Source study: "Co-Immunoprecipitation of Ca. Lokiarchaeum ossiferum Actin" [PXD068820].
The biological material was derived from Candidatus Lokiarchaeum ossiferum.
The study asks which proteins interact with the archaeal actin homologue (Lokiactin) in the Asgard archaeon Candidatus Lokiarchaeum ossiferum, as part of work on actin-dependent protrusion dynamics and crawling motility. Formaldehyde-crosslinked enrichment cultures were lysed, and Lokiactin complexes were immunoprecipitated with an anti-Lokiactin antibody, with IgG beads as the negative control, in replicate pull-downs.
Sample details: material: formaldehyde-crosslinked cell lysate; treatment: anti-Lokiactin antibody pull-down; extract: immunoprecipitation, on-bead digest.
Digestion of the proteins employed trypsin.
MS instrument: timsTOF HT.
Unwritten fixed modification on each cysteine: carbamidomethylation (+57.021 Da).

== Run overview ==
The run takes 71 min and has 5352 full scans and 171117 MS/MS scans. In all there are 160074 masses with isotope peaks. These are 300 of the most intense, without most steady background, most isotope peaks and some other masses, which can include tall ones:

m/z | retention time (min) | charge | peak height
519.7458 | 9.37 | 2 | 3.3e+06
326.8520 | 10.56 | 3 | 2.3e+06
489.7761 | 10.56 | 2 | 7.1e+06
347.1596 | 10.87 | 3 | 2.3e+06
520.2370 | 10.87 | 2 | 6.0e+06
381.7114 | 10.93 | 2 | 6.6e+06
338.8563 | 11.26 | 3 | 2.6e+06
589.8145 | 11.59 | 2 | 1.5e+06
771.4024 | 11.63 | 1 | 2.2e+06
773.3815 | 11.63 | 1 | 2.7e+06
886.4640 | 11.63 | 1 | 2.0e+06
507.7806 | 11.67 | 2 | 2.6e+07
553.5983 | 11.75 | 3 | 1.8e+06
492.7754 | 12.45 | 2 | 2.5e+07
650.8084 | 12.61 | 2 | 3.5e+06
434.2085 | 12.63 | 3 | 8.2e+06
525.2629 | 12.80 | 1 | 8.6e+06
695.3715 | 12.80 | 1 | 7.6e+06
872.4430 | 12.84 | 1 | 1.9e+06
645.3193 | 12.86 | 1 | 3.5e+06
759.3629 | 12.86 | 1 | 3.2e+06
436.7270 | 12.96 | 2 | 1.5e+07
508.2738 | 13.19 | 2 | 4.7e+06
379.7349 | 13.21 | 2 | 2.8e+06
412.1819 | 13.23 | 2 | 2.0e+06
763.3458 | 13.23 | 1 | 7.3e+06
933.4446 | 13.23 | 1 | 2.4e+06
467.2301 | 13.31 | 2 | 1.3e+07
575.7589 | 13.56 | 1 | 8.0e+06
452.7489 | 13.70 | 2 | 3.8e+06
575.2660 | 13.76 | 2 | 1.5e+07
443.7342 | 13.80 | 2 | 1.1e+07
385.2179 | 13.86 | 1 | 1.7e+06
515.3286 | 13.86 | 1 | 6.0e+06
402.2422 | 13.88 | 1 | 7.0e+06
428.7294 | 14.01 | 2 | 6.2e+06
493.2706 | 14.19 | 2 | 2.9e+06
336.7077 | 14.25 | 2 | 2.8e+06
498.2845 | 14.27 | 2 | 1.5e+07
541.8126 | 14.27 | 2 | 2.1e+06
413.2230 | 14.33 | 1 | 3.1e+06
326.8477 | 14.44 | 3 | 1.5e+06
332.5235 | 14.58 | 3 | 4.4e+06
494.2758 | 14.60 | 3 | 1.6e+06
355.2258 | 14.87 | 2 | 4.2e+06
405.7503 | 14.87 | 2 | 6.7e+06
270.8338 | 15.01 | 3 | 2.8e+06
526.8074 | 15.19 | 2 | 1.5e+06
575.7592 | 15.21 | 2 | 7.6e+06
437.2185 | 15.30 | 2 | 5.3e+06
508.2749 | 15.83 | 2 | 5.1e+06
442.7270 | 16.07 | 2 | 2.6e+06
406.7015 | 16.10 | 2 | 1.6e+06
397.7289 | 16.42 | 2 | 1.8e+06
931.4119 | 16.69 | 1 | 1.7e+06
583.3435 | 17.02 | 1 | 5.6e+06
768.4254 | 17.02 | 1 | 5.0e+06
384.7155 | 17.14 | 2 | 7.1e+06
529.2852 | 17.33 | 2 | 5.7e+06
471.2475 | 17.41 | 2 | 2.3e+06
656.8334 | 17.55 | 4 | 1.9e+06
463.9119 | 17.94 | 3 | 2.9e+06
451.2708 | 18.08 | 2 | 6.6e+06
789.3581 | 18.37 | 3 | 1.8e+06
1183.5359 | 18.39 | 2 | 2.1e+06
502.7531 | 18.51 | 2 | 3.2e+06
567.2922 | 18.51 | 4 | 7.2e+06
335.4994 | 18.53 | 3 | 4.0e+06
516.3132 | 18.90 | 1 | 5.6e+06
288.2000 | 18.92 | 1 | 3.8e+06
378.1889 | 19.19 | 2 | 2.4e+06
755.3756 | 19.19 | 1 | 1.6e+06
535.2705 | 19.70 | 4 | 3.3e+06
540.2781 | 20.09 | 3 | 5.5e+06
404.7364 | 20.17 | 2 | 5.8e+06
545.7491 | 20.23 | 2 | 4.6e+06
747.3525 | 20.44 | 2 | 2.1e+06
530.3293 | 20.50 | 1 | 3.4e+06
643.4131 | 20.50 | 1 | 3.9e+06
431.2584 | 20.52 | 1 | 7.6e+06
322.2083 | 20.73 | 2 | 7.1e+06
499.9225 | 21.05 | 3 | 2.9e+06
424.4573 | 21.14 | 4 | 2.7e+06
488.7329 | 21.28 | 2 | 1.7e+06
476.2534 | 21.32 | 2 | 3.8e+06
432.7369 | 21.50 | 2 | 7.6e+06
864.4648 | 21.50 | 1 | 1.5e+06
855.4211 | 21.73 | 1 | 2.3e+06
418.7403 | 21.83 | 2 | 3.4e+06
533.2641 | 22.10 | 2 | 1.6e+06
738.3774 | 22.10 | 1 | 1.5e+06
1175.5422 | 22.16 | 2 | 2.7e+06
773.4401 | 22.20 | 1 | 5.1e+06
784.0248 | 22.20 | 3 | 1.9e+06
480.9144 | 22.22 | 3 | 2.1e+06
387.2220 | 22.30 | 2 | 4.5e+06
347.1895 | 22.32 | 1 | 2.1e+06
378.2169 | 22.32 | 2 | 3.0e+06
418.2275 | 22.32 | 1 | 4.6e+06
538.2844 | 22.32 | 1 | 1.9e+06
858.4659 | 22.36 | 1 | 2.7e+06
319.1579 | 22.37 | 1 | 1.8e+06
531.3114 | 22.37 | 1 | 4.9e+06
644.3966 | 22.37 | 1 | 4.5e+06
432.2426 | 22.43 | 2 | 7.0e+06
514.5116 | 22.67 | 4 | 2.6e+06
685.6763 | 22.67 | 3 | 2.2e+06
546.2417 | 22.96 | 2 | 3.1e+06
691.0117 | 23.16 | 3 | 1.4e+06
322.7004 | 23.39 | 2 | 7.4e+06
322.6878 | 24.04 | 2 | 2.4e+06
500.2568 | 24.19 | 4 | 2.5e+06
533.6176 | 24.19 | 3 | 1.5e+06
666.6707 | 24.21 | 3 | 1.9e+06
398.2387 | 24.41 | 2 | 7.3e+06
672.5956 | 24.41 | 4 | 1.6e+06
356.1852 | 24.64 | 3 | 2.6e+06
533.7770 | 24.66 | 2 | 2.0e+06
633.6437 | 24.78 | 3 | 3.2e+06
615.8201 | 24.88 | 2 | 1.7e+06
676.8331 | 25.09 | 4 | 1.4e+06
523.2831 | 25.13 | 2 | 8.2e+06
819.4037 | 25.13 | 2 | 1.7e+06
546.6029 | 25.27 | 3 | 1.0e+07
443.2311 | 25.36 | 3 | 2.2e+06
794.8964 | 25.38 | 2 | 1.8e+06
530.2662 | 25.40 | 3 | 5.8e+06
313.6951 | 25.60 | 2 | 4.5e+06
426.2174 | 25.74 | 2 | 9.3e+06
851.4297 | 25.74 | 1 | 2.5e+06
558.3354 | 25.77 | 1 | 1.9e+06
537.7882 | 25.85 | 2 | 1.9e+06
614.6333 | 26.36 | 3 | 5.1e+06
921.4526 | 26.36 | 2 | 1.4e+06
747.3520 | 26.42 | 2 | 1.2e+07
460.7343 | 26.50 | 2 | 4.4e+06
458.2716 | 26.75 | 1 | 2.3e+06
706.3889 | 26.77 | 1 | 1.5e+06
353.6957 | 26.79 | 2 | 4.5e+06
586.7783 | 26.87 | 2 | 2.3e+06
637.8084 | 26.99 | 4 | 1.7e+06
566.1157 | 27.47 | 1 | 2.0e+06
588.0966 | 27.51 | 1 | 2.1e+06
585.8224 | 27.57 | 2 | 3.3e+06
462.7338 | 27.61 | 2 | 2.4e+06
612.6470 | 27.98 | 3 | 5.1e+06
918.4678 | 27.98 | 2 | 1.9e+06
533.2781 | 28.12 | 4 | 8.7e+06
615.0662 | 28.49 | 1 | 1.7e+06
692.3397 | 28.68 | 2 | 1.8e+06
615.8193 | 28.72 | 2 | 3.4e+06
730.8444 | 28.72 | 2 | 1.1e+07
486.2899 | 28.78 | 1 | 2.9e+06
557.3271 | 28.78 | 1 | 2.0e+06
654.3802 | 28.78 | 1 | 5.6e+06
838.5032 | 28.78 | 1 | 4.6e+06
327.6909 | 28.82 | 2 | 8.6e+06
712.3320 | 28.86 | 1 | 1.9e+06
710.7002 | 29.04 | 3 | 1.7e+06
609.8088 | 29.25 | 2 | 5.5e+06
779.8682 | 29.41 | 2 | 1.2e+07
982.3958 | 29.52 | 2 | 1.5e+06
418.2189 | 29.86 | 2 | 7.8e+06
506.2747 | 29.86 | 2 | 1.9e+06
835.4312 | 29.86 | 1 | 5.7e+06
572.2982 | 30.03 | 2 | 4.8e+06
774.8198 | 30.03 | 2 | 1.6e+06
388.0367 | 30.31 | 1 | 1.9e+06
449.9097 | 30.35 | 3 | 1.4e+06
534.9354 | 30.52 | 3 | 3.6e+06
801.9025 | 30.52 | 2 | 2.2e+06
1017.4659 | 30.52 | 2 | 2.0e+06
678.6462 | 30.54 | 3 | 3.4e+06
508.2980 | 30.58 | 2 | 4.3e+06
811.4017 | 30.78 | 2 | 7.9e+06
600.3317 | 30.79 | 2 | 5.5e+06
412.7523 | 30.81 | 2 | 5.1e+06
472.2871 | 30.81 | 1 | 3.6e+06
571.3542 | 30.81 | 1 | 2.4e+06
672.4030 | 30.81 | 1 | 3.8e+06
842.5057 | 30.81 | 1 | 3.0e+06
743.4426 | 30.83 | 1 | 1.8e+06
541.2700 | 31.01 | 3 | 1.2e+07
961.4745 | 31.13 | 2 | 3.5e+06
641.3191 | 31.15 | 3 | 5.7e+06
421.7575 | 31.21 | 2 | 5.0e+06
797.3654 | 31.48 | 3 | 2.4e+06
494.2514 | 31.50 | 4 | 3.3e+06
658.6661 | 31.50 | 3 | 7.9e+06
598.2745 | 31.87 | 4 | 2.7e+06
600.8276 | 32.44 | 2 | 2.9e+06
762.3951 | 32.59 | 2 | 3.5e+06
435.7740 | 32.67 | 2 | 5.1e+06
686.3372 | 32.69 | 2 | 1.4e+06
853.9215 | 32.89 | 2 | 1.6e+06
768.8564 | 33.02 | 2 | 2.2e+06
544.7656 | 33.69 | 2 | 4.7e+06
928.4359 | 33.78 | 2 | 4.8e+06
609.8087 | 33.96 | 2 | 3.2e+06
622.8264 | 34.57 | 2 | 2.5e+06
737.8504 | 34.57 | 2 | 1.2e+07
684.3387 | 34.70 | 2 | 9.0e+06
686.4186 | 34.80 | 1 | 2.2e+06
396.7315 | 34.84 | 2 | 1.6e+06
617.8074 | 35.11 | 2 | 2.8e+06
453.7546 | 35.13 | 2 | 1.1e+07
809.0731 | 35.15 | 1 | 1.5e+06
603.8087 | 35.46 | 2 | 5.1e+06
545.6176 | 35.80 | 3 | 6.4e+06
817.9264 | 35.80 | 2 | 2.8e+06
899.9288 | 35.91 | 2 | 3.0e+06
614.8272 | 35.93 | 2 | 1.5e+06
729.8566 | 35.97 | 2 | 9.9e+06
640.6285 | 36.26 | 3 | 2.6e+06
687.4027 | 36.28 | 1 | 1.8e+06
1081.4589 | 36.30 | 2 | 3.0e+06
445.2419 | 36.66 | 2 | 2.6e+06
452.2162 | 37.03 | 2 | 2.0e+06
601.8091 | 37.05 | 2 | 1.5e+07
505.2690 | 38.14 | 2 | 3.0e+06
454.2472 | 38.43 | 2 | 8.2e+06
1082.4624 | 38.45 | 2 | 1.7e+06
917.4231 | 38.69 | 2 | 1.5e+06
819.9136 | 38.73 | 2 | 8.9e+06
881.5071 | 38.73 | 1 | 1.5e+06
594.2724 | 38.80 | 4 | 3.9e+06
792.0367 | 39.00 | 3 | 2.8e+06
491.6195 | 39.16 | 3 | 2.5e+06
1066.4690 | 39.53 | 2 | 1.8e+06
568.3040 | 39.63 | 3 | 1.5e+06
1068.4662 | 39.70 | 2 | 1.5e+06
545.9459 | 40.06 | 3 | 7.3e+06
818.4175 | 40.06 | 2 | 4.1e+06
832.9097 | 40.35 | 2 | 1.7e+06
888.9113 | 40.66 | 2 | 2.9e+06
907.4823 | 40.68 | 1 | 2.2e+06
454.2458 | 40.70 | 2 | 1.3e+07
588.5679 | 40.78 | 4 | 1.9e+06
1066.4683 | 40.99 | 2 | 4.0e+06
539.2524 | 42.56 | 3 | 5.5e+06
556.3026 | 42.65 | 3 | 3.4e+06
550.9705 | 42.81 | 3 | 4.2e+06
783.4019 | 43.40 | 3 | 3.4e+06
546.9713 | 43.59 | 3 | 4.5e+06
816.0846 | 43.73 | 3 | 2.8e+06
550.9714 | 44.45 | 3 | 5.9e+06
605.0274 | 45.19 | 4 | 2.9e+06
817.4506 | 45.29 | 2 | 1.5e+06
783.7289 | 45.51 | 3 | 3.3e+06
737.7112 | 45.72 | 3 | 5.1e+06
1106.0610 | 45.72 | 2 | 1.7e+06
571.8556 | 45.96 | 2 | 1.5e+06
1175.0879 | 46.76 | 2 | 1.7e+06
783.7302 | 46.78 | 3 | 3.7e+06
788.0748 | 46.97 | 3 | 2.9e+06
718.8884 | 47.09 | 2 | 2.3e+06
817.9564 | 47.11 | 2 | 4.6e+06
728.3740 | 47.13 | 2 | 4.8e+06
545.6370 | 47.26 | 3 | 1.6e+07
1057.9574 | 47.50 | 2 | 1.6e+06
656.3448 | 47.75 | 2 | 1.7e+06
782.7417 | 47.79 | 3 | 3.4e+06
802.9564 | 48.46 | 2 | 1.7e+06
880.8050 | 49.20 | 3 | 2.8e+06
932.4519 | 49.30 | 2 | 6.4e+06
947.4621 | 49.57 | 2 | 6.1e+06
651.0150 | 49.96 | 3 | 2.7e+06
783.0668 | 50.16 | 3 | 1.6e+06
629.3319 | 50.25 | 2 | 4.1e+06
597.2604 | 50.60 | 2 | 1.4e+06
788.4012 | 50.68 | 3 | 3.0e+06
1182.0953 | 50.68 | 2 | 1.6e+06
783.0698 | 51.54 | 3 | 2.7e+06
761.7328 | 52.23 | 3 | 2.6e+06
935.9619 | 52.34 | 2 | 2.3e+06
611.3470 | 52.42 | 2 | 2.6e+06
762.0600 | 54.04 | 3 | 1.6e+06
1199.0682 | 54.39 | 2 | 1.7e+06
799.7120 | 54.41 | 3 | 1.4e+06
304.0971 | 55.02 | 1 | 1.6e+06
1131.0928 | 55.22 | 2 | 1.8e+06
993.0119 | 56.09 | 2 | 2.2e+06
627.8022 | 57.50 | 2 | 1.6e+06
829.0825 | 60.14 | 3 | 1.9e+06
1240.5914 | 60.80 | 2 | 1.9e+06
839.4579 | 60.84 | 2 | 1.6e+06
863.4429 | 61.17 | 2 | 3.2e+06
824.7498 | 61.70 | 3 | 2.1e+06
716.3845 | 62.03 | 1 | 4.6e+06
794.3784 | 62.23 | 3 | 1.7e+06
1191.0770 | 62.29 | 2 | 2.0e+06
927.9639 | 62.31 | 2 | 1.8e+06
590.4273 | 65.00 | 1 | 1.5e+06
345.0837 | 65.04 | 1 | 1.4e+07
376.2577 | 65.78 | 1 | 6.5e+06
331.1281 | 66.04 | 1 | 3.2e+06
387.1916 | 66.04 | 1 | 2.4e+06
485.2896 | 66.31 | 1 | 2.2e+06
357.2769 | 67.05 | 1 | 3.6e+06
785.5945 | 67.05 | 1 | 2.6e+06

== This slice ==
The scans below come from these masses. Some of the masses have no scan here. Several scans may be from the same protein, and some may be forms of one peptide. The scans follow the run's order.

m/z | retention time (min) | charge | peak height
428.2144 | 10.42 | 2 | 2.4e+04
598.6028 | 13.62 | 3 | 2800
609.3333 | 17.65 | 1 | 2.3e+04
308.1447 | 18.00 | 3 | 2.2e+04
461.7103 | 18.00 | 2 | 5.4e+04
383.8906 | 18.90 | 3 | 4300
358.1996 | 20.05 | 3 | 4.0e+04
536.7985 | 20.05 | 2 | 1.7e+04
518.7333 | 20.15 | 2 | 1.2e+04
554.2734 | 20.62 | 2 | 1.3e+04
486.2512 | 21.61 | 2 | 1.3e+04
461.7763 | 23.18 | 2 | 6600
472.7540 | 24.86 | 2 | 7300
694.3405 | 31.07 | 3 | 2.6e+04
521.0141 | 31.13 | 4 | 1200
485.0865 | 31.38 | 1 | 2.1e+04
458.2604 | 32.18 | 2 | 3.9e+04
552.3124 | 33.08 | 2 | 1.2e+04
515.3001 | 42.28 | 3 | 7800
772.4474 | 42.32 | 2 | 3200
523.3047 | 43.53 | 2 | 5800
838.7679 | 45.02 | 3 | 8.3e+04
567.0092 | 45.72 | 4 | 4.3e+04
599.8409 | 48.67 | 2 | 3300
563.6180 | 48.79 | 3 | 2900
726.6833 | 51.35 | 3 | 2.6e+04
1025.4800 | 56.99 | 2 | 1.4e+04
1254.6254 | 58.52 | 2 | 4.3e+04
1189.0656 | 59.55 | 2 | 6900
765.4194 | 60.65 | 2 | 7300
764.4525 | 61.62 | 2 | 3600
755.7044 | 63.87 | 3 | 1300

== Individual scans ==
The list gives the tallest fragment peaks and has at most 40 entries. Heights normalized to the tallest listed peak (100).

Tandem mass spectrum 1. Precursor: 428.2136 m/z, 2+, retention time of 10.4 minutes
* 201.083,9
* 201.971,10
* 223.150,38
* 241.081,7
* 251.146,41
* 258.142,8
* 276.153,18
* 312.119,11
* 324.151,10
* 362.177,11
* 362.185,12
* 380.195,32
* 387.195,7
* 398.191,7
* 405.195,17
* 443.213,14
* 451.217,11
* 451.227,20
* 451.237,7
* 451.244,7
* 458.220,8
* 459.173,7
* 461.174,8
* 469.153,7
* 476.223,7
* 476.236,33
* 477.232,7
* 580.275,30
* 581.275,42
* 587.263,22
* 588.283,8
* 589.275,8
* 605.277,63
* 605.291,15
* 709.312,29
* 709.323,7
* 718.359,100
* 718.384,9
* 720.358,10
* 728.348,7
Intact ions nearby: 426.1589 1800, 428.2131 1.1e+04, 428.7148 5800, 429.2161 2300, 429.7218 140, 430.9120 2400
Identified fragments:
mz,ion
276.15,y2 +EK
405.20,y3 +E
476.24,y4 +A
605.28,y5 +E
718.36,y6 +I
251.15,b2 +HI
380.20,b3 +E
451.23,b4 +A
580.28,b5 +E
709.31,b6 +E
258.14,y2-H2O
458.22,y4-H2O
587.26,y5-H2O
362.19,b3-H2O
443.21,int(IEAE)
459.17,int(EAEE)
Possible sequences: {"HIEAEEK": "firm"}

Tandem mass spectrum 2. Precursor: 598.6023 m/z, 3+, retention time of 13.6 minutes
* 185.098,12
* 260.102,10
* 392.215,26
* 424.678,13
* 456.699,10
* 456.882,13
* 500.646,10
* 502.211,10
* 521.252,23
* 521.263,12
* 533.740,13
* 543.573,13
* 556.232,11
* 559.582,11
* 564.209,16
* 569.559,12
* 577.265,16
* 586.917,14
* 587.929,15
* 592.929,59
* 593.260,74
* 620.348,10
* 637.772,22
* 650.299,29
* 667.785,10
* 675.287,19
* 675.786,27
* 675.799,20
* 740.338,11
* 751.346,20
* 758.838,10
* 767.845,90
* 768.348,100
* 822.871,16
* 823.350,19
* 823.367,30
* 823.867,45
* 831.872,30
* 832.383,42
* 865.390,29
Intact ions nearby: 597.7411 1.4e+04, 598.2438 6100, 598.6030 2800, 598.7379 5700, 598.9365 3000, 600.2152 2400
Identified fragments:
mz,ion
392.22,y4
521.25,y5 +E
650.30,y6 +E
751.35,y7 +T
865.39,y8 +N
675.29,y12++
767.85,y14++ +GK
831.87,y15++ +Q
260.10,b2 +MQ
424.68,y8-NH3++
758.84,y14-H2O++
822.87,y15-H2O++
823.37,y15-NH3++
456.70,b8-NH3++
592.93,p-NH3+++
593.26,p-NH3+++ isotope
675.79,y12++ isotope
768.35,y14++ isotope
823.87,y15-NH3++ isotope
Possible sequences: {"MQGKPEEENTEEGTSK": "firm"}

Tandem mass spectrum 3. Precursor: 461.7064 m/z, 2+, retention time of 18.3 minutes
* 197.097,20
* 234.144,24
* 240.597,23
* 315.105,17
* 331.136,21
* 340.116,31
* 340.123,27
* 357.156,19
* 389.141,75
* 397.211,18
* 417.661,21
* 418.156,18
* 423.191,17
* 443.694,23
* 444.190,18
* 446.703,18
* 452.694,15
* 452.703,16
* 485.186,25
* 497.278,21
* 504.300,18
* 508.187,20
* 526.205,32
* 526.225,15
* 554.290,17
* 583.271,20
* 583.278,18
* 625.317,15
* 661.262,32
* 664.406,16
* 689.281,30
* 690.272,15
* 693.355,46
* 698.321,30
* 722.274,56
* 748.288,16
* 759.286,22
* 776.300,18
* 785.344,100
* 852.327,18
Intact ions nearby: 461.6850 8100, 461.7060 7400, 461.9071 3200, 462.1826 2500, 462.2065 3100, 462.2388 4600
Identified fragments:
mz,ion
234.14,y2 +SK
397.21,y3 +Y
583.28,y4 +W
698.32,y5 +D
785.34,y6 +S
340.12,b3 +HSD
526.21,b4 +W
689.28,b5 +Y
776.30,b6 +S
508.19,b4-H2O
452.70,p-H2O++
Possible sequences: {"HSDWYSK": "firm"}

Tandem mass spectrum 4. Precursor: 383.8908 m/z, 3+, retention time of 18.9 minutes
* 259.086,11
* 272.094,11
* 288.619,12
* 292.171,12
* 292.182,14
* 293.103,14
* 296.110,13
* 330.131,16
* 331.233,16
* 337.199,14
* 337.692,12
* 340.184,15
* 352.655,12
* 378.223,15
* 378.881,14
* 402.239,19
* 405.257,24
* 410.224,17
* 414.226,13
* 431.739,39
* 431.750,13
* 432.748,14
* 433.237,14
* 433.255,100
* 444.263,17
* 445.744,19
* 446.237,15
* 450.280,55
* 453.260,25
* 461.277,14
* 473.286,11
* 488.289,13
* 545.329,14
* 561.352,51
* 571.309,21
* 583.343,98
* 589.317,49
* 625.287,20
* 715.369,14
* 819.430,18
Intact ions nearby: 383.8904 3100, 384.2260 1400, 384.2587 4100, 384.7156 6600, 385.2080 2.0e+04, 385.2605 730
Identified fragments:
mz,ion
331.23,y3 +ALK
589.32,y5 +EE
433.26,b3 +RLY
561.35,b4 +K
819.43,b6 +EE
410.22,b6++
445.74,b7++ +A
571.31,y5-H2O
431.74,y7-H2O++
488.29,y8-H2O++
405.26,a3
378.22,p-NH3+++
330.13,int(EEA)
Possible sequences: {"RLYKEEALK": "good"}

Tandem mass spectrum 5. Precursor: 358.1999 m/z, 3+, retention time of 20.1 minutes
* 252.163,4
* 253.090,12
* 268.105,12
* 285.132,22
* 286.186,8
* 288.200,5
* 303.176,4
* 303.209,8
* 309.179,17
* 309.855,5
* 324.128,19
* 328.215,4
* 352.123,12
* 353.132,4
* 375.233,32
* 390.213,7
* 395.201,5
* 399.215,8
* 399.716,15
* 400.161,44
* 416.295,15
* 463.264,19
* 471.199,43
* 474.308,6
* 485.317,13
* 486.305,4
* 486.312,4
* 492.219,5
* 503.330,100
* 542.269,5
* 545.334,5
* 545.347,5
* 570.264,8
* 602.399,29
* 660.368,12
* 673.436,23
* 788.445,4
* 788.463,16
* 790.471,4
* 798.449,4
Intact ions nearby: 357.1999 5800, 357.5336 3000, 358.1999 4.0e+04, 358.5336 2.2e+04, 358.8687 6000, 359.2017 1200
Identified fragments:
mz,ion
416.30,y3 +IRK
503.33,y4 +S
602.40,y5 +V
673.44,y6 +A
788.46,y7 +D
463.26,y8++ +H
309.18,y8+++
285.13,b2 +FH
400.16,b3 +D
471.20,b4 +A
570.26,b5 +V
286.19,y2-NH3
485.32,y4-H2O
486.31,y4-NH3
328.22,y6-H2O++
542.27,a5
324.13,int(HDA)
Possible sequences: {"FHDAVSIRK": "firm"}

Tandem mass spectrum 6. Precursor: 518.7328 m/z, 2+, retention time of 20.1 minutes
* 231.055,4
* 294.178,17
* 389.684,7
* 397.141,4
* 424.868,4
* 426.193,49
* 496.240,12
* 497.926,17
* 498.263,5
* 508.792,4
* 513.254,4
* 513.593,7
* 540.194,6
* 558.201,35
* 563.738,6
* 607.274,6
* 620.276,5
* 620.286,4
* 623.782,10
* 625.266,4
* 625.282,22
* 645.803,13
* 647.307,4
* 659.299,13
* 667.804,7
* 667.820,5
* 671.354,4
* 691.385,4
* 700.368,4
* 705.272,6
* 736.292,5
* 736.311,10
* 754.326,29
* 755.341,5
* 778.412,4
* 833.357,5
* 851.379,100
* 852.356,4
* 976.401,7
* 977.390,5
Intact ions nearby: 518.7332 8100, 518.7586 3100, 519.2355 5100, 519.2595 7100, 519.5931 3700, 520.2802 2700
Identified fragments:
mz,ion
294.18,y2 +FK
496.24,y4 +SD
625.28,y5 +E
754.33,y6 +E
851.38,y7 +P
426.19,y7++
607.27,y5-H2O
736.31,y6-H2O
558.20,int(PEESD)
705.27,int(PEESDF)
Possible sequences: {"ANPEESDFK": "firm"}

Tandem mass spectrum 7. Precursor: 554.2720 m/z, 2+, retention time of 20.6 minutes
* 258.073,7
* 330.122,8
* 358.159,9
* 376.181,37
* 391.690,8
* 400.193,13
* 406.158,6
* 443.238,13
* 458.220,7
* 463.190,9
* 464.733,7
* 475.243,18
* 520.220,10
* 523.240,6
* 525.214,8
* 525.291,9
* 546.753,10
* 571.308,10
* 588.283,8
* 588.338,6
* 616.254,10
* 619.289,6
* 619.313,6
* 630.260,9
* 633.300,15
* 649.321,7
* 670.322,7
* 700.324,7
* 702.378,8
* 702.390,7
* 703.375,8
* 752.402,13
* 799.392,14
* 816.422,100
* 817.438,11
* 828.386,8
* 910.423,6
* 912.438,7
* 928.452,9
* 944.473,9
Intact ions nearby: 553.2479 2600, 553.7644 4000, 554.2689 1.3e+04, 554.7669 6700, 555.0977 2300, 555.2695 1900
Identified fragments:
mz,ion
376.18,y3 +DNK
475.24,y4 +V
588.34,y5 +I
702.38,y6 +N
816.42,y7 +N
944.47,y8 +Q
520.22,b4
633.30,b5 +I
458.22,y4-NH3
571.31,y5-NH3
799.39,y7-NH3
400.19,y7-NH3++
Possible sequences: {"YQNNIVDNK": "firm"}

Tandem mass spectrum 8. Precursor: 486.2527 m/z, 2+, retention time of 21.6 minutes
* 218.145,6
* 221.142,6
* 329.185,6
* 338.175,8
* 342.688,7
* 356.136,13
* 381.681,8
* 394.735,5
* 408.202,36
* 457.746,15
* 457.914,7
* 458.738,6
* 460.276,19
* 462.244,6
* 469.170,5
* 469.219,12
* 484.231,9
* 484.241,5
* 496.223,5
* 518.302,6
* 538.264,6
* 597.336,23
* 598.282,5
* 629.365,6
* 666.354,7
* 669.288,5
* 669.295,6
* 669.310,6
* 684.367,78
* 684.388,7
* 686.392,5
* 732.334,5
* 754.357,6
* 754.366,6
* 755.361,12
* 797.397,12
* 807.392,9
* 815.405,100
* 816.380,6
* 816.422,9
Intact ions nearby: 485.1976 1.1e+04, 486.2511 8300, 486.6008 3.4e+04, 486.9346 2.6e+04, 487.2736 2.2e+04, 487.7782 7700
Identified fragments:
mz,ion
460.28,y4
597.34,y5 +H
684.37,y6 +S
342.69,y6++
815.41,y7 +M
408.20,y7++
457.75,y8++ +V
754.36,b7
329.19,y3-H2O
666.35,y6-H2O
797.40,y7-H2O
807.39,b8-H2O
356.14,int(MSH)
Possible sequences: {"GVMSHIEAK": "firm"}

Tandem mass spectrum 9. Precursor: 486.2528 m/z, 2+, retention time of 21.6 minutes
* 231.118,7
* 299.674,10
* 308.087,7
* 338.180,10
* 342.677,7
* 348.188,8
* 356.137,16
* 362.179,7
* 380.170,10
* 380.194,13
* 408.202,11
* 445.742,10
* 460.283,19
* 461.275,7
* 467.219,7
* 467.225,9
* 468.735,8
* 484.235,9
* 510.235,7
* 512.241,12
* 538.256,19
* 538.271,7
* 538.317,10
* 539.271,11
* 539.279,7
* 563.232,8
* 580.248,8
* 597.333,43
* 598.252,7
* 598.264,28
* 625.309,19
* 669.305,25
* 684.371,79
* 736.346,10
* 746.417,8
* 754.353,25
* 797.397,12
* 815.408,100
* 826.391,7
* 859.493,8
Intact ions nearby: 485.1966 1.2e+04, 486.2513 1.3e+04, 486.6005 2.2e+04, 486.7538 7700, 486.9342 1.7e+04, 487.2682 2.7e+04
Same precursor as scan 8 and at about the same time. The peaks in common include that scan's b7, y4, y5, y6, y7 and y7++.
Identified fragments:
mz,ion
460.28,y4
597.33,y5 +H
684.37,y6 +S
815.41,y7 +M
408.20,y7++
625.31,b6
754.35,b7 +E
797.40,y7-H2O
736.35,b7-H2O
231.12,int(VM)
338.18,int(SHI)
356.14,int(MSH)
362.18,int(HIE-H2O)
380.19,int(HIE)
467.23,int(SHIE)
Possible sequences: {"GVMSHIEAK": "firm"}

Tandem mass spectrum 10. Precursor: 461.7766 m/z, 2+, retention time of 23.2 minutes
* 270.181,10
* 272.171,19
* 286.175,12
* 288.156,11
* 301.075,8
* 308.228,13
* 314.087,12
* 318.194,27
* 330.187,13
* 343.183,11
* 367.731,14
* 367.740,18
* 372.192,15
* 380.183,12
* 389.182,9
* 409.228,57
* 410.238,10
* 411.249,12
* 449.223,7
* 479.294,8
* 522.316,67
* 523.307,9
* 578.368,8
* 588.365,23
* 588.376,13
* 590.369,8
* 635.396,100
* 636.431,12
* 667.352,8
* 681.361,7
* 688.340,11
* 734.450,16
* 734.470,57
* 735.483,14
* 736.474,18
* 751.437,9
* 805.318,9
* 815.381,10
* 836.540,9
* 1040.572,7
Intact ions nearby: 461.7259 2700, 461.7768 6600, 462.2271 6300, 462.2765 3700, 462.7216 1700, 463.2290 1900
Identified fragments:
mz,ion
272.17,y2 +PR
409.23,y3 +H
522.32,y4 +I
635.40,y5 +L
734.47,y6 +V
367.74,y6++
288.16,b3 +STV
Possible sequences: {"STVLIHPR": "firm"}

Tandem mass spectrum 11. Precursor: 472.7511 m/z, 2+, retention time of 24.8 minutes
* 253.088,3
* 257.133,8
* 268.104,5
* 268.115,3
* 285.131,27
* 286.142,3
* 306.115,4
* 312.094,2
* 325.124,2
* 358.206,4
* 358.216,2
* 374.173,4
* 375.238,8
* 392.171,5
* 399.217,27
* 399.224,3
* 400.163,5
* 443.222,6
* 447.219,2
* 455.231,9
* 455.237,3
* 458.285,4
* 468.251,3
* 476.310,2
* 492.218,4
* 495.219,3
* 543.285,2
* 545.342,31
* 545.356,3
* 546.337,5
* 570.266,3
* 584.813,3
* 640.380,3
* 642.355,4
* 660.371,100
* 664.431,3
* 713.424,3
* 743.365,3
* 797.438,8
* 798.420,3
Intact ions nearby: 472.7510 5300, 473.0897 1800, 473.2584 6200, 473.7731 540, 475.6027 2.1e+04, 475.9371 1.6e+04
Against scan 5, this peptide measures about 128.09 Da lighter. Recurring here: scan 5's b2, b3 and b5. Moved by the same mass, divided by the ion's charge: scan 5's y4 to 375.24 (y3 here), y6 to 545.34 (y5 here), y7 to 660.37 (y6 here), y8++ to 399.22 (y7++ here).
Identified fragments:
mz,ion
375.24,y3 +SIR
545.34,y5 +AV
660.37,y6 +D
797.44,y7 +H
399.22,y7++
285.13,b2 +FH
400.16,b3 +D
570.27,b5 +AV
358.21,y3-NH3
642.36,y6-H2O
286.14,int(DAV)
Possible sequences: {"FHDAVSIR": "firm"}

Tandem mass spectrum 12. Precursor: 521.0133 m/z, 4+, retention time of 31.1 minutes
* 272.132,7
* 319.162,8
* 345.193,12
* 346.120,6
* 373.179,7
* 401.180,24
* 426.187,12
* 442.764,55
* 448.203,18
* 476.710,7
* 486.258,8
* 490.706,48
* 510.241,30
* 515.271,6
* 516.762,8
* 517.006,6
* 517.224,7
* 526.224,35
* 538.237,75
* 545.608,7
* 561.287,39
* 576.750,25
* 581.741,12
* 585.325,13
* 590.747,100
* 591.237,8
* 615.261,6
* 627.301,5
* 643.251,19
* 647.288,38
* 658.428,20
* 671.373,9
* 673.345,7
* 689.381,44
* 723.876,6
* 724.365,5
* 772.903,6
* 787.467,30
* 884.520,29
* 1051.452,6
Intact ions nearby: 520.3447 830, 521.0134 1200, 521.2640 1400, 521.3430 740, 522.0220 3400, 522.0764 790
Identified fragments:
mz,ion
319.16,y3 +DGK
448.20,y4 +E
561.29,y5 +L
689.38,y6 +K
345.19,y6++
673.35,y12++
723.88,y13++ +T
515.27,y14+++ +P
272.13,b2 +RD
401.18,b3 +E
538.24,b4 +H
426.19,b7++ +PTD
490.71,b8++ +E
1051.45,b9 +A
526.22,b9++
590.75,b10++ +E
647.29,b11++ +L
671.37,y6-H2O
442.76,y8-NH3++
517.22,b9-H2O++
581.74,b10-H2O++
373.18,a3
510.24,a4
486.26,int(KLED)
Possible sequences: {"RDEHPTDEAELVKLEDGK": "firm"}

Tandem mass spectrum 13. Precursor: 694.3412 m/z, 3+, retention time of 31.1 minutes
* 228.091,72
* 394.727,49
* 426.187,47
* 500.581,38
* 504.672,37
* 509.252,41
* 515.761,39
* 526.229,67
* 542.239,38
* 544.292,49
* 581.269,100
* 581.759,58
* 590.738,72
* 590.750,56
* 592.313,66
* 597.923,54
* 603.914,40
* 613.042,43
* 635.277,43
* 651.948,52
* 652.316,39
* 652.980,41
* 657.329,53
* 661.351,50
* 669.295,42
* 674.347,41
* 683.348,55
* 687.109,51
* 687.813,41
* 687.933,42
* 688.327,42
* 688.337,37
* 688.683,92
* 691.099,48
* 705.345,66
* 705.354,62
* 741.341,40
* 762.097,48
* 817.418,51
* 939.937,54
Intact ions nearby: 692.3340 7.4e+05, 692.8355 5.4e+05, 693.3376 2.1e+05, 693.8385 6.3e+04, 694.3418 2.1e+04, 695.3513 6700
The same neutral mass as scan 12, in a different charge state and at about the same time. Recurring here: that scan's b7++, b9++ and b10++.
Identified fragments:
mz,ion
394.73,y7++
426.19,b7++
526.23,b9++ +EA
590.75,b10++ +E
817.42,b14++
688.34,p-H2O+++
Possible sequences: {"RDEHPTDEAELVKLEDGK": "good"}

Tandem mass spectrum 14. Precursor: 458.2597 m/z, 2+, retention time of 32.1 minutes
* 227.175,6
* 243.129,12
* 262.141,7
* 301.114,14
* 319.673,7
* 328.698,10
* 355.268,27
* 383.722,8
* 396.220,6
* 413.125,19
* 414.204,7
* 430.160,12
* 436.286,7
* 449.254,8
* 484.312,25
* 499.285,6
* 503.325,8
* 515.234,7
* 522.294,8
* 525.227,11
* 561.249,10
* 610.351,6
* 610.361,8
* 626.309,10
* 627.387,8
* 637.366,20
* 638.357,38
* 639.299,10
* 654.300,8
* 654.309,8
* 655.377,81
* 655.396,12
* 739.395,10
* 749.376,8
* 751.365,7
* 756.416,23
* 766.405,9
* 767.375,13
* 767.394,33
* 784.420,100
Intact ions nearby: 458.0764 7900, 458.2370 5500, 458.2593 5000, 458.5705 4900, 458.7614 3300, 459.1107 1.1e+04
Identified fragments:
mz,ion
561.25,y5
355.27,b3 +KLI
484.31,b4 +E
655.38,b6 +NG
784.42,b7 +E
637.37,b6-H2O
638.36,b6-NH3
766.41,b7-H2O
767.39,b7-NH3
449.25,p-H2O++
227.18,int(LI)
301.11,int(ENG)
Possible sequences: {"KLIENGEL": "good"}

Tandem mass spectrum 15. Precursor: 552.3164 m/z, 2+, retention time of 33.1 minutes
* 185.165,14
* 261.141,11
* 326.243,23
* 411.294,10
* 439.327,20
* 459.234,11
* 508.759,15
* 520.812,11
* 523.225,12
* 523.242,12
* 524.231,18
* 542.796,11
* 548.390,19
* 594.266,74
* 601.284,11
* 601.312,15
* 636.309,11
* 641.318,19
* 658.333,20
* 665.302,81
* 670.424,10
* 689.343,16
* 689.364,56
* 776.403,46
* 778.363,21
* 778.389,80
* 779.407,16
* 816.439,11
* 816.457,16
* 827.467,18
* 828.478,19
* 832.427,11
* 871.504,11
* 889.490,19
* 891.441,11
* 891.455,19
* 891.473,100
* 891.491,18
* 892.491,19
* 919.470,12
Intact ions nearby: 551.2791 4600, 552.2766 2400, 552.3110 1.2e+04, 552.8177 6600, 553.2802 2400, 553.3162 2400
Identified fragments:
mz,ion
523.23,y5
594.27,y6 +A
665.30,y7 +A
778.39,y8 +I
891.47,y9 +I
326.24,b3 +VII
439.33,b4 +I
459.23,y5-CH4SO
827.47,y9-CH4SO
185.17,a2
411.29,int(IIIA)
828.48,y9-CH4SO isotope
Possible sequences: {"VIIIAAGM[+15.9949]GSR": "firm"}

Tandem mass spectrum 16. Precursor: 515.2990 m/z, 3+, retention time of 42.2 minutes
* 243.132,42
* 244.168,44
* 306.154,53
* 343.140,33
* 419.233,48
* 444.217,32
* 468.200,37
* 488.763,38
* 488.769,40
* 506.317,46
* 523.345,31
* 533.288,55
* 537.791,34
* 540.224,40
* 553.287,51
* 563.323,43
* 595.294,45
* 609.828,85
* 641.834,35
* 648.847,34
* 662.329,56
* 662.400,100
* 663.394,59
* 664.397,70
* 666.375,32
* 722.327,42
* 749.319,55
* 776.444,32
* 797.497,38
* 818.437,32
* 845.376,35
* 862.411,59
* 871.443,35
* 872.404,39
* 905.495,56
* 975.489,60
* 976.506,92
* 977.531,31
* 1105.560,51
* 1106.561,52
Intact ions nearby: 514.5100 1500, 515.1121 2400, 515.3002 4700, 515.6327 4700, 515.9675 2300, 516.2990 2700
Identified fragments:
mz,ion
244.17,y2 +PK
662.40,y6
776.44,y7 +N
905.50,y8 +E
976.51,y9 +A
488.76,y9++
1105.56,y10 +E
553.29,y10++
609.83,y11++ +L
666.38,y12++ +L
1106.56,y10 isotope
Possible sequences: {"IVLLEAENPAHIPK": "firm"}

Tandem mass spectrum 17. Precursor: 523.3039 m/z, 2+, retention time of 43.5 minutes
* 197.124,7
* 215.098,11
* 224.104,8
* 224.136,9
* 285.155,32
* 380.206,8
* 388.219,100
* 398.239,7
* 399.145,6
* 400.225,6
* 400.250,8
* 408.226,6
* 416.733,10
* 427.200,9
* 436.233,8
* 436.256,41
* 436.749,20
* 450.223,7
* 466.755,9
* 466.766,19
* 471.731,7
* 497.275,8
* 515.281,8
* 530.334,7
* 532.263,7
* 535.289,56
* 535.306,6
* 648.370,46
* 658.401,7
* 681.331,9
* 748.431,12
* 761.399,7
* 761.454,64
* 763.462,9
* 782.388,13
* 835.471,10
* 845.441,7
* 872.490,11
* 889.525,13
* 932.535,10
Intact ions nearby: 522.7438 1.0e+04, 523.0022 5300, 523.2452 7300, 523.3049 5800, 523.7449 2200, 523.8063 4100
Identified fragments:
mz,ion
388.22,y4
535.29,y5 +F
648.37,y6 +L
761.45,y7 +I
889.53,y8 +Q
285.16,b3 +GVQ
398.24,b4 +I
658.40,b6 +LF
872.49,y8-NH3
436.26,y8-H2O++
436.75,y8-NH3++
Possible sequences: {"GVQILFPSGK": "firm"}

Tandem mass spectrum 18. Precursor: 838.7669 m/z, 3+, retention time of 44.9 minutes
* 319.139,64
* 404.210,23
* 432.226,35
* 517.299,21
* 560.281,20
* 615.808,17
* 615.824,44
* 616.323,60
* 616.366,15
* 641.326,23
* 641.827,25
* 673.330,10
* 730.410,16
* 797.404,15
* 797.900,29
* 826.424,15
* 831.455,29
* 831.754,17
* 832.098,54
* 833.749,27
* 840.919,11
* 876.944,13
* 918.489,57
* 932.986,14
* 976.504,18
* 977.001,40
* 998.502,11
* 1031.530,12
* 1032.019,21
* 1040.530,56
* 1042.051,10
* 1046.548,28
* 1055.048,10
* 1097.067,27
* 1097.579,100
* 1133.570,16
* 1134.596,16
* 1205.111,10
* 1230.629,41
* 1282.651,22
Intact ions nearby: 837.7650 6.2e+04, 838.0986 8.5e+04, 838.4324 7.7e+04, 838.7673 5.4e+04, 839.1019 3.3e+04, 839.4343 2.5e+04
Identified fragments: no assignments
Possible sequences: unknown

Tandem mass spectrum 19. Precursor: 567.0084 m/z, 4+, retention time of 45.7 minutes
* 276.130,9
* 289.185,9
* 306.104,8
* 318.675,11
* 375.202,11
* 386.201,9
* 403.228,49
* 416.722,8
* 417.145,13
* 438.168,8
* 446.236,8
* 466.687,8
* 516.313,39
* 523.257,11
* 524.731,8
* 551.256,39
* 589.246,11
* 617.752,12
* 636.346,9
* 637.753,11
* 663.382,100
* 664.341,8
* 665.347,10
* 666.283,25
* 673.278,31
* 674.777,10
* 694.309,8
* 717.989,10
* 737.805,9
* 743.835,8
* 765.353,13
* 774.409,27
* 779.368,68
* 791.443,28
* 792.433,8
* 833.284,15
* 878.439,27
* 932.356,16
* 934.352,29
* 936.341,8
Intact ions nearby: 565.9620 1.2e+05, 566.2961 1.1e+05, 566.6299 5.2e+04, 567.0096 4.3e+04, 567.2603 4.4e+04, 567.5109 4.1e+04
Identified fragments: no assignments
Possible sequences: no reliable match

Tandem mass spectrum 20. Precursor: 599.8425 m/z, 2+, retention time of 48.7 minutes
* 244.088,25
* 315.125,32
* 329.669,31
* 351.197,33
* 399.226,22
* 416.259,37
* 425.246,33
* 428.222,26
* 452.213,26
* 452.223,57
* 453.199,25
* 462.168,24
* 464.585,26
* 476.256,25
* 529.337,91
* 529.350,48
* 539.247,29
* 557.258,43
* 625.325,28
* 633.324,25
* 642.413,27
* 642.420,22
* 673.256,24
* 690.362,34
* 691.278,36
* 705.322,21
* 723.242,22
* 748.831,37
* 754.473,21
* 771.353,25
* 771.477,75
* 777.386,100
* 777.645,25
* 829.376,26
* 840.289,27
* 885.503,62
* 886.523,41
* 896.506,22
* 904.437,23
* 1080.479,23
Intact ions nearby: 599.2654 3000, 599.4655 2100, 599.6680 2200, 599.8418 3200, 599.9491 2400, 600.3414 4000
Identified fragments:
mz,ion
416.26,y4
529.35,y5 +I
642.42,y6 +I
771.48,y7 +E
885.50,y8 +N
428.22,b4
557.26,b5 +E
539.25,b5-H2O
Possible sequences: {"EALNEIIGIAR": "firm"}

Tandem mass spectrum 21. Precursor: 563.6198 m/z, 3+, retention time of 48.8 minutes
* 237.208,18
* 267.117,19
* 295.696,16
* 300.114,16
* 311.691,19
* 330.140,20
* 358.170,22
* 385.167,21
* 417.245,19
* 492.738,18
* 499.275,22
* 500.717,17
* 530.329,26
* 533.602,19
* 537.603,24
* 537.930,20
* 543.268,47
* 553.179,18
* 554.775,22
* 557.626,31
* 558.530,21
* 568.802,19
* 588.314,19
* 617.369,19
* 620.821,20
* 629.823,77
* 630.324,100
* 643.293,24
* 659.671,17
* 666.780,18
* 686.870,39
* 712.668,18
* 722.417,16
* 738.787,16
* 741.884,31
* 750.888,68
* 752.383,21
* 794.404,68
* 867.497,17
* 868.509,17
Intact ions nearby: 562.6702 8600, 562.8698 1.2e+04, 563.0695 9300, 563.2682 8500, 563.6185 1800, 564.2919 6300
Identified fragments:
mz,ion
417.25,y3 +LER
530.33,y4 +L
867.50,y7 +HIS
629.82,y10++ +FDE
750.89,y12++ +EI
794.40,y13++ +S
620.82,y10-H2O++
741.88,y12-H2O++
630.32,y10++ isotope
Possible sequences: {"TSEIFDEHISLLER": "firm"}

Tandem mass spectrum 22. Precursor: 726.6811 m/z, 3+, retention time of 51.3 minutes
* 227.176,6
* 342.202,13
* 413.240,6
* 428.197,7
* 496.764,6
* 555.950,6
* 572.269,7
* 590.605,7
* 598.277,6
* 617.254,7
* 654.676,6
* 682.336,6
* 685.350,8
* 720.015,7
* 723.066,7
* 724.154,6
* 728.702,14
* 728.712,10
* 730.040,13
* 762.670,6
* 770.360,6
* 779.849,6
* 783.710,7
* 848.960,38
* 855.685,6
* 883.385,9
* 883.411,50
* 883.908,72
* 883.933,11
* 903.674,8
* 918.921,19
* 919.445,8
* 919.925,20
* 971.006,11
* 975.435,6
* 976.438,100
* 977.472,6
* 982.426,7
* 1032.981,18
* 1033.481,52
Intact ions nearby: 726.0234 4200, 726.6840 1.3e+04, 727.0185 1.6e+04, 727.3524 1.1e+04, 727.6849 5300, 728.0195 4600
Identified fragments:
mz,ion
883.41,y14++
918.92,y15++ +A
976.44,y16++ +D
1032.98,y17++ +L
227.18,b2 +IL
342.20,b3 +D
413.24,b4 +A
883.91,y14++ isotope
Possible sequences: {"ILDAPYDMCIGVEPDWRK": "tentative"}

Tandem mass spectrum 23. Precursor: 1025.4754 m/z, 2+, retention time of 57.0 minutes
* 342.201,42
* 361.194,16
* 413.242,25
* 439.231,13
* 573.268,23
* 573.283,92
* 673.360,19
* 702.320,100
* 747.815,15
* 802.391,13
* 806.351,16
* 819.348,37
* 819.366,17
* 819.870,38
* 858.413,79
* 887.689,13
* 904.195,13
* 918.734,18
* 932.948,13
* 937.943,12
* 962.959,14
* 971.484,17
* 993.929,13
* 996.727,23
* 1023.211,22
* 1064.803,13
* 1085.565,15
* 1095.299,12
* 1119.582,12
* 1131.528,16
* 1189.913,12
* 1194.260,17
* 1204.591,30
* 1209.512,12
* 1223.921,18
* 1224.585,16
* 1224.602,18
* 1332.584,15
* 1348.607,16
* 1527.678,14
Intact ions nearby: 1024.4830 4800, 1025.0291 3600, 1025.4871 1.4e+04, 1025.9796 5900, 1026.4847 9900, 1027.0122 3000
Identified fragments:
mz,ion
361.19,y2 +WR
573.28,y4 +PD
702.32,y5 +E
858.41,y7 +GV
971.48,y8 +I
1131.53,y9 +C
819.37,y13++
342.20,b3 +ILD
413.24,b4 +A
673.36,b6 +PY
1348.61,b12
Possible sequences: {"ILDAPYDMCIGVEPDWR": "firm"}

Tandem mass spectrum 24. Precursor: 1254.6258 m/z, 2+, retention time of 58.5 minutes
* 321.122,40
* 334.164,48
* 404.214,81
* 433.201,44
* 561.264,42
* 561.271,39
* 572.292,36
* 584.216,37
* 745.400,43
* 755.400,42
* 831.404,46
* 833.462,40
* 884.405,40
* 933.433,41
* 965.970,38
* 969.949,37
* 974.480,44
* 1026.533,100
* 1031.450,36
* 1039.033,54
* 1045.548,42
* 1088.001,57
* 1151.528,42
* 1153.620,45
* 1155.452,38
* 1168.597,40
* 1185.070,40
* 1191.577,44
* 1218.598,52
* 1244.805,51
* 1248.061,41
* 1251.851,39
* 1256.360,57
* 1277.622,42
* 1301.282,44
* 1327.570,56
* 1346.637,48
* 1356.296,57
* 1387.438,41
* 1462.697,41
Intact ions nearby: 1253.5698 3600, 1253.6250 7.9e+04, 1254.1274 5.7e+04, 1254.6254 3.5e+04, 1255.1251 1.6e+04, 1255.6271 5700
Identified fragments: no assignments
Possible sequences: unidentified

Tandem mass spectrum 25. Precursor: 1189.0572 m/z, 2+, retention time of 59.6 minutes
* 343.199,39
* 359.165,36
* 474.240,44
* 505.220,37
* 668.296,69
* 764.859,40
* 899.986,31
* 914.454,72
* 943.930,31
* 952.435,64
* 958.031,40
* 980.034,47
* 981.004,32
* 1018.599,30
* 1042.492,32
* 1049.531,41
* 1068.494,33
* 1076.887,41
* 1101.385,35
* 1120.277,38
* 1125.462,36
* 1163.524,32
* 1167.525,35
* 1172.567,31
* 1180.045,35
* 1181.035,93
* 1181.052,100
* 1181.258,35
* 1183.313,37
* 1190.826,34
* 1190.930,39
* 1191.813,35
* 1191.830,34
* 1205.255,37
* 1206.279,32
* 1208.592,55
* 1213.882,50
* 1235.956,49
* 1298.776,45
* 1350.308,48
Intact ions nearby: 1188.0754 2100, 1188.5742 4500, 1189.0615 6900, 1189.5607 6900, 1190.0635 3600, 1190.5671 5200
Identified fragments:
mz,ion
505.22,y4
668.30,y5 +Y
1042.49,y8 +FLN
952.44,y16++
1068.49,y18++ +TM
343.20,b3 +QLT
474.24,b4 +M
764.86,y13-NH3++
943.93,y16-NH3++
914.45,b8-NH3
1180.05,p-H2O++
Possible sequences: {"QLTMPFNVSSTEFLNYENDK": "good"}

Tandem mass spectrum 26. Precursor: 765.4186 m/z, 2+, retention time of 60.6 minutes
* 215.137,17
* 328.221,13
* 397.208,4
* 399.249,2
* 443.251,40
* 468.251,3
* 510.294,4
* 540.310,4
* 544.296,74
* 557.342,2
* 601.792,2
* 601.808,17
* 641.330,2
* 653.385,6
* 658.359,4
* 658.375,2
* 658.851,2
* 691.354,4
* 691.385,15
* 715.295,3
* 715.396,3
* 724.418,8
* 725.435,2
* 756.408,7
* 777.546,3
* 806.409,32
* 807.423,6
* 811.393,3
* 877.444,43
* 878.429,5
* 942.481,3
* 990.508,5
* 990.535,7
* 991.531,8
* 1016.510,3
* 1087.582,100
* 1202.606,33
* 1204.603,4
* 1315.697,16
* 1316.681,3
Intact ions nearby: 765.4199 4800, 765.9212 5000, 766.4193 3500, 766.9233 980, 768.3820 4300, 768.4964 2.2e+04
Identified fragments:
mz,ion
691.39,y6
806.41,y7 +D
877.44,y8 +A
990.54,y9 +L
1087.58,y10 +P
544.30,y10++
1202.61,y11 +D
601.81,y11++
1315.70,y12 +L
658.36,y12++
215.14,b2 +TL
328.22,b3 +L
443.25,b4 +D
540.31,b5 +P
653.39,b6 +L
724.42,b7 +A
756.41,p-H2O++
397.21,int(DPLA)
991.53,y9 isotope
Possible sequences: {"TLLDPLADACSIIK": "firm"}

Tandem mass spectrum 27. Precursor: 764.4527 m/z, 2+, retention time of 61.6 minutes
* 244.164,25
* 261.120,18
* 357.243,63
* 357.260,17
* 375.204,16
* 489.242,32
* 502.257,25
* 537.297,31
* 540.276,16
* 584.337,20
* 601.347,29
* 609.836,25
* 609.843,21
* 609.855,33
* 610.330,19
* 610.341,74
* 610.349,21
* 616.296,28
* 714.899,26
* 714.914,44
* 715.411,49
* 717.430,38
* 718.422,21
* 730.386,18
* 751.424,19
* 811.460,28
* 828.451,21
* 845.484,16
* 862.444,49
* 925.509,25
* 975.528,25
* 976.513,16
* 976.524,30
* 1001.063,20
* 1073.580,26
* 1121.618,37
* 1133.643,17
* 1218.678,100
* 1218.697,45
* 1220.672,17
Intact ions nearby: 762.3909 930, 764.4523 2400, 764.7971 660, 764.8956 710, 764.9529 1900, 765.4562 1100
Identified fragments:
mz,ion
244.16,y2 +PK
357.24,y3 +L
717.43,y6 +NFV
845.48,y7 +Q
1121.62,y9 +YI
1218.70,y10 +P
609.84,y10++
714.91,y12++ +PL
811.46,b7
925.51,b8 +N
828.45,y7-NH3
489.24,int(QNFV)
584.34,int(PLPYI)
715.41,y12++ isotope
Possible sequences: {"VPLPYIQNFVLPK": "firm"}

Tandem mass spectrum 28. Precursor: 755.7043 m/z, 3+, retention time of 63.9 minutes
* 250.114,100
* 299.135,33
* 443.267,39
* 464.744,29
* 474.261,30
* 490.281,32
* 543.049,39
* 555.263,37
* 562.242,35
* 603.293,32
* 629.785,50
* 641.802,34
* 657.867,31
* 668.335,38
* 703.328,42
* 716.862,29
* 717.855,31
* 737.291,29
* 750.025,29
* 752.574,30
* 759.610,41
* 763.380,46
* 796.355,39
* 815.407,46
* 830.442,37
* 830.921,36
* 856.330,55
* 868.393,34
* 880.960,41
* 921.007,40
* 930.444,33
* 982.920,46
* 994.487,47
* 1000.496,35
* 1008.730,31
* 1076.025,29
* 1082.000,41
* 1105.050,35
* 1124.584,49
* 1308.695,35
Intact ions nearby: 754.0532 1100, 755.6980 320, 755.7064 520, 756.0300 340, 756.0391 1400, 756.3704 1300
Identified fragments:
mz,ion
555.26,y5
668.34,y6 +I
815.41,y7 +F
716.86,y12++
830.44,y14++ +LN
994.49,y17++ +NDV
1076.03,y18++ +Y
750.03,p-NH3+++
Possible sequences: {"NYNDVLNFEVIEFIHEGGR": "good"}

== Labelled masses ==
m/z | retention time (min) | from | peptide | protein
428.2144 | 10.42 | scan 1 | HIEAEEK | rps8
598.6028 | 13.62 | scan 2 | MQGKPEEENTEEGTSK | metG
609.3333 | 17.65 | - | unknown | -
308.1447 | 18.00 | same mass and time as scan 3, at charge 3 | HSDWYSK | Methyltransferase type 11 domain-containing protein (A0ABY6HX13)
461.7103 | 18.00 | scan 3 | HSDWYSK | Methyltransferase type 11 domain-containing protein (A0ABY6HX13)
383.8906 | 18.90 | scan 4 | RLYKEEALK | Methyltransferase type 11 domain-containing protein (A0ABY6HX13)
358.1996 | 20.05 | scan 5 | FHDAVSIRK | MobA-like NTP transferase domain-containing protein (A0ABY6HWM5)
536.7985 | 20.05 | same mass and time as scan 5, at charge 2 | FHDAVSIRK | MobA-like NTP transferase domain-containing protein (A0ABY6HWM5)
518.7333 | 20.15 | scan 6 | ANPEESDFK | 50S ribosomal protein L5 (A0ABY6HV33)
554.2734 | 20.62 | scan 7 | YQNNIVDNK | MobA-like NTP transferase domain-containing protein (A0ABY6HWM5)
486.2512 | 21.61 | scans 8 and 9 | GVMSHIEAK | rps8
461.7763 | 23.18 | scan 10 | STVLIHPR | rps8
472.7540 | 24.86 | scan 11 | FHDAVSIR | MobA-like NTP transferase domain-containing protein (A0ABY6HWM5)
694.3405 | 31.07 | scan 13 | RDEHPTDEAELVKLEDGK | MobA-like NTP transferase domain-containing protein (A0ABY6HWM5)
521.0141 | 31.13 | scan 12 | RDEHPTDEAELVKLEDGK | MobA-like NTP transferase domain-containing protein (A0ABY6HWM5)
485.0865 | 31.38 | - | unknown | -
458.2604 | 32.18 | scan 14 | KLIENGEL | MobA-like NTP transferase domain-containing protein (A0ABY6HWM5)
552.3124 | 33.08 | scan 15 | VIIIAAGM[+15.9949]GSR | MobA-like NTP transferase domain-containing protein (A0ABY6HWM5)
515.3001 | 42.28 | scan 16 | IVLLEAENPAHIPK | 50S ribosomal protein L10e (A0ABY6HMU7)
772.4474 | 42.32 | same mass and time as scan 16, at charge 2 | IVLLEAENPAHIPK | 50S ribosomal protein L10e (A0ABY6HMU7)
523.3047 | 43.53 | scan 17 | GVQILFPSGK | rpl2
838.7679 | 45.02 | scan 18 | unknown | -
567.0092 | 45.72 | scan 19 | unknown | -
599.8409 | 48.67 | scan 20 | EALNEIIGIAR | metG
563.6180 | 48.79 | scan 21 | TSEIFDEHISLLER | MobA-like NTP transferase domain-containing protein (A0ABY6HWM5)
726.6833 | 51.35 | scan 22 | ILDAPYDMCIGVEPDWRK (uncertain) | MobA-like NTP transferase domain-containing protein (A0ABY6HWM5), if the peptide is right
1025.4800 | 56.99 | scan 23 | ILDAPYDMCIGVEPDWR | MobA-like NTP transferase domain-containing protein (A0ABY6HWM5)
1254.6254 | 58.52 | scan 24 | unknown | -
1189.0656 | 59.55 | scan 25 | QLTMPFNVSSTEFLNYENDK | metG
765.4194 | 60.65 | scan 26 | TLLDPLADACSIIK | rps8
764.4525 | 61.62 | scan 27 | VPLPYIQNFVLPK | 50S ribosomal protein L10e (A0ABY6HMU7)
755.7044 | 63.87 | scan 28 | NYNDVLNFEVIEFIHEGGR | rpl2

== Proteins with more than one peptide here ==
- Scans 1, 8, 9, 10 and 26: 4 peptides of Small ribosomal subunit protein uS8 (rps8, A0ABY6HVB2). These scans cover residues 2-15, 23-30, 85-91 and 109-117 of its 130 residues.
- Scans 2, 20 and 25: 3 peptides of Methionine--tRNA ligase (metG, A0ABY6HJV0). These scans cover residues 325-344, 456-466 and 568-583 of its 703 residues.
- Scans 3 and 4: 2 peptides of Methyltransferase type 11 domain-containing protein (NEF87_004355, A0ABY6HX13). These scans cover residues 34-42 and 65-71 of its 294 residues.
- Scans 5, 7, 11, 12, 13, 14, 15, 21 and 23: 8 peptides of MobA-like NTP transferase domain-containing protein (NEF87_004220, A0ABY6HWM5). These scans cover residues 40-53, 58-66, 69-79, 177-193, 199-216, 268-276 and 316-323 of its 323 residues. Scan 22 may belong here too.
- Scans 16 and 27: 2 peptides of 50S ribosomal protein L10e (NEF87_000099, A0ABY6HMU7). These scans cover residues 170-196 of its 200 residues.
- Scans 17 and 28: 2 peptides of Large ribosomal subunit protein uL2 (rpl2, A0ABY6HRV1). These scans cover residues 34-52 and 136-145 of its 239 residues.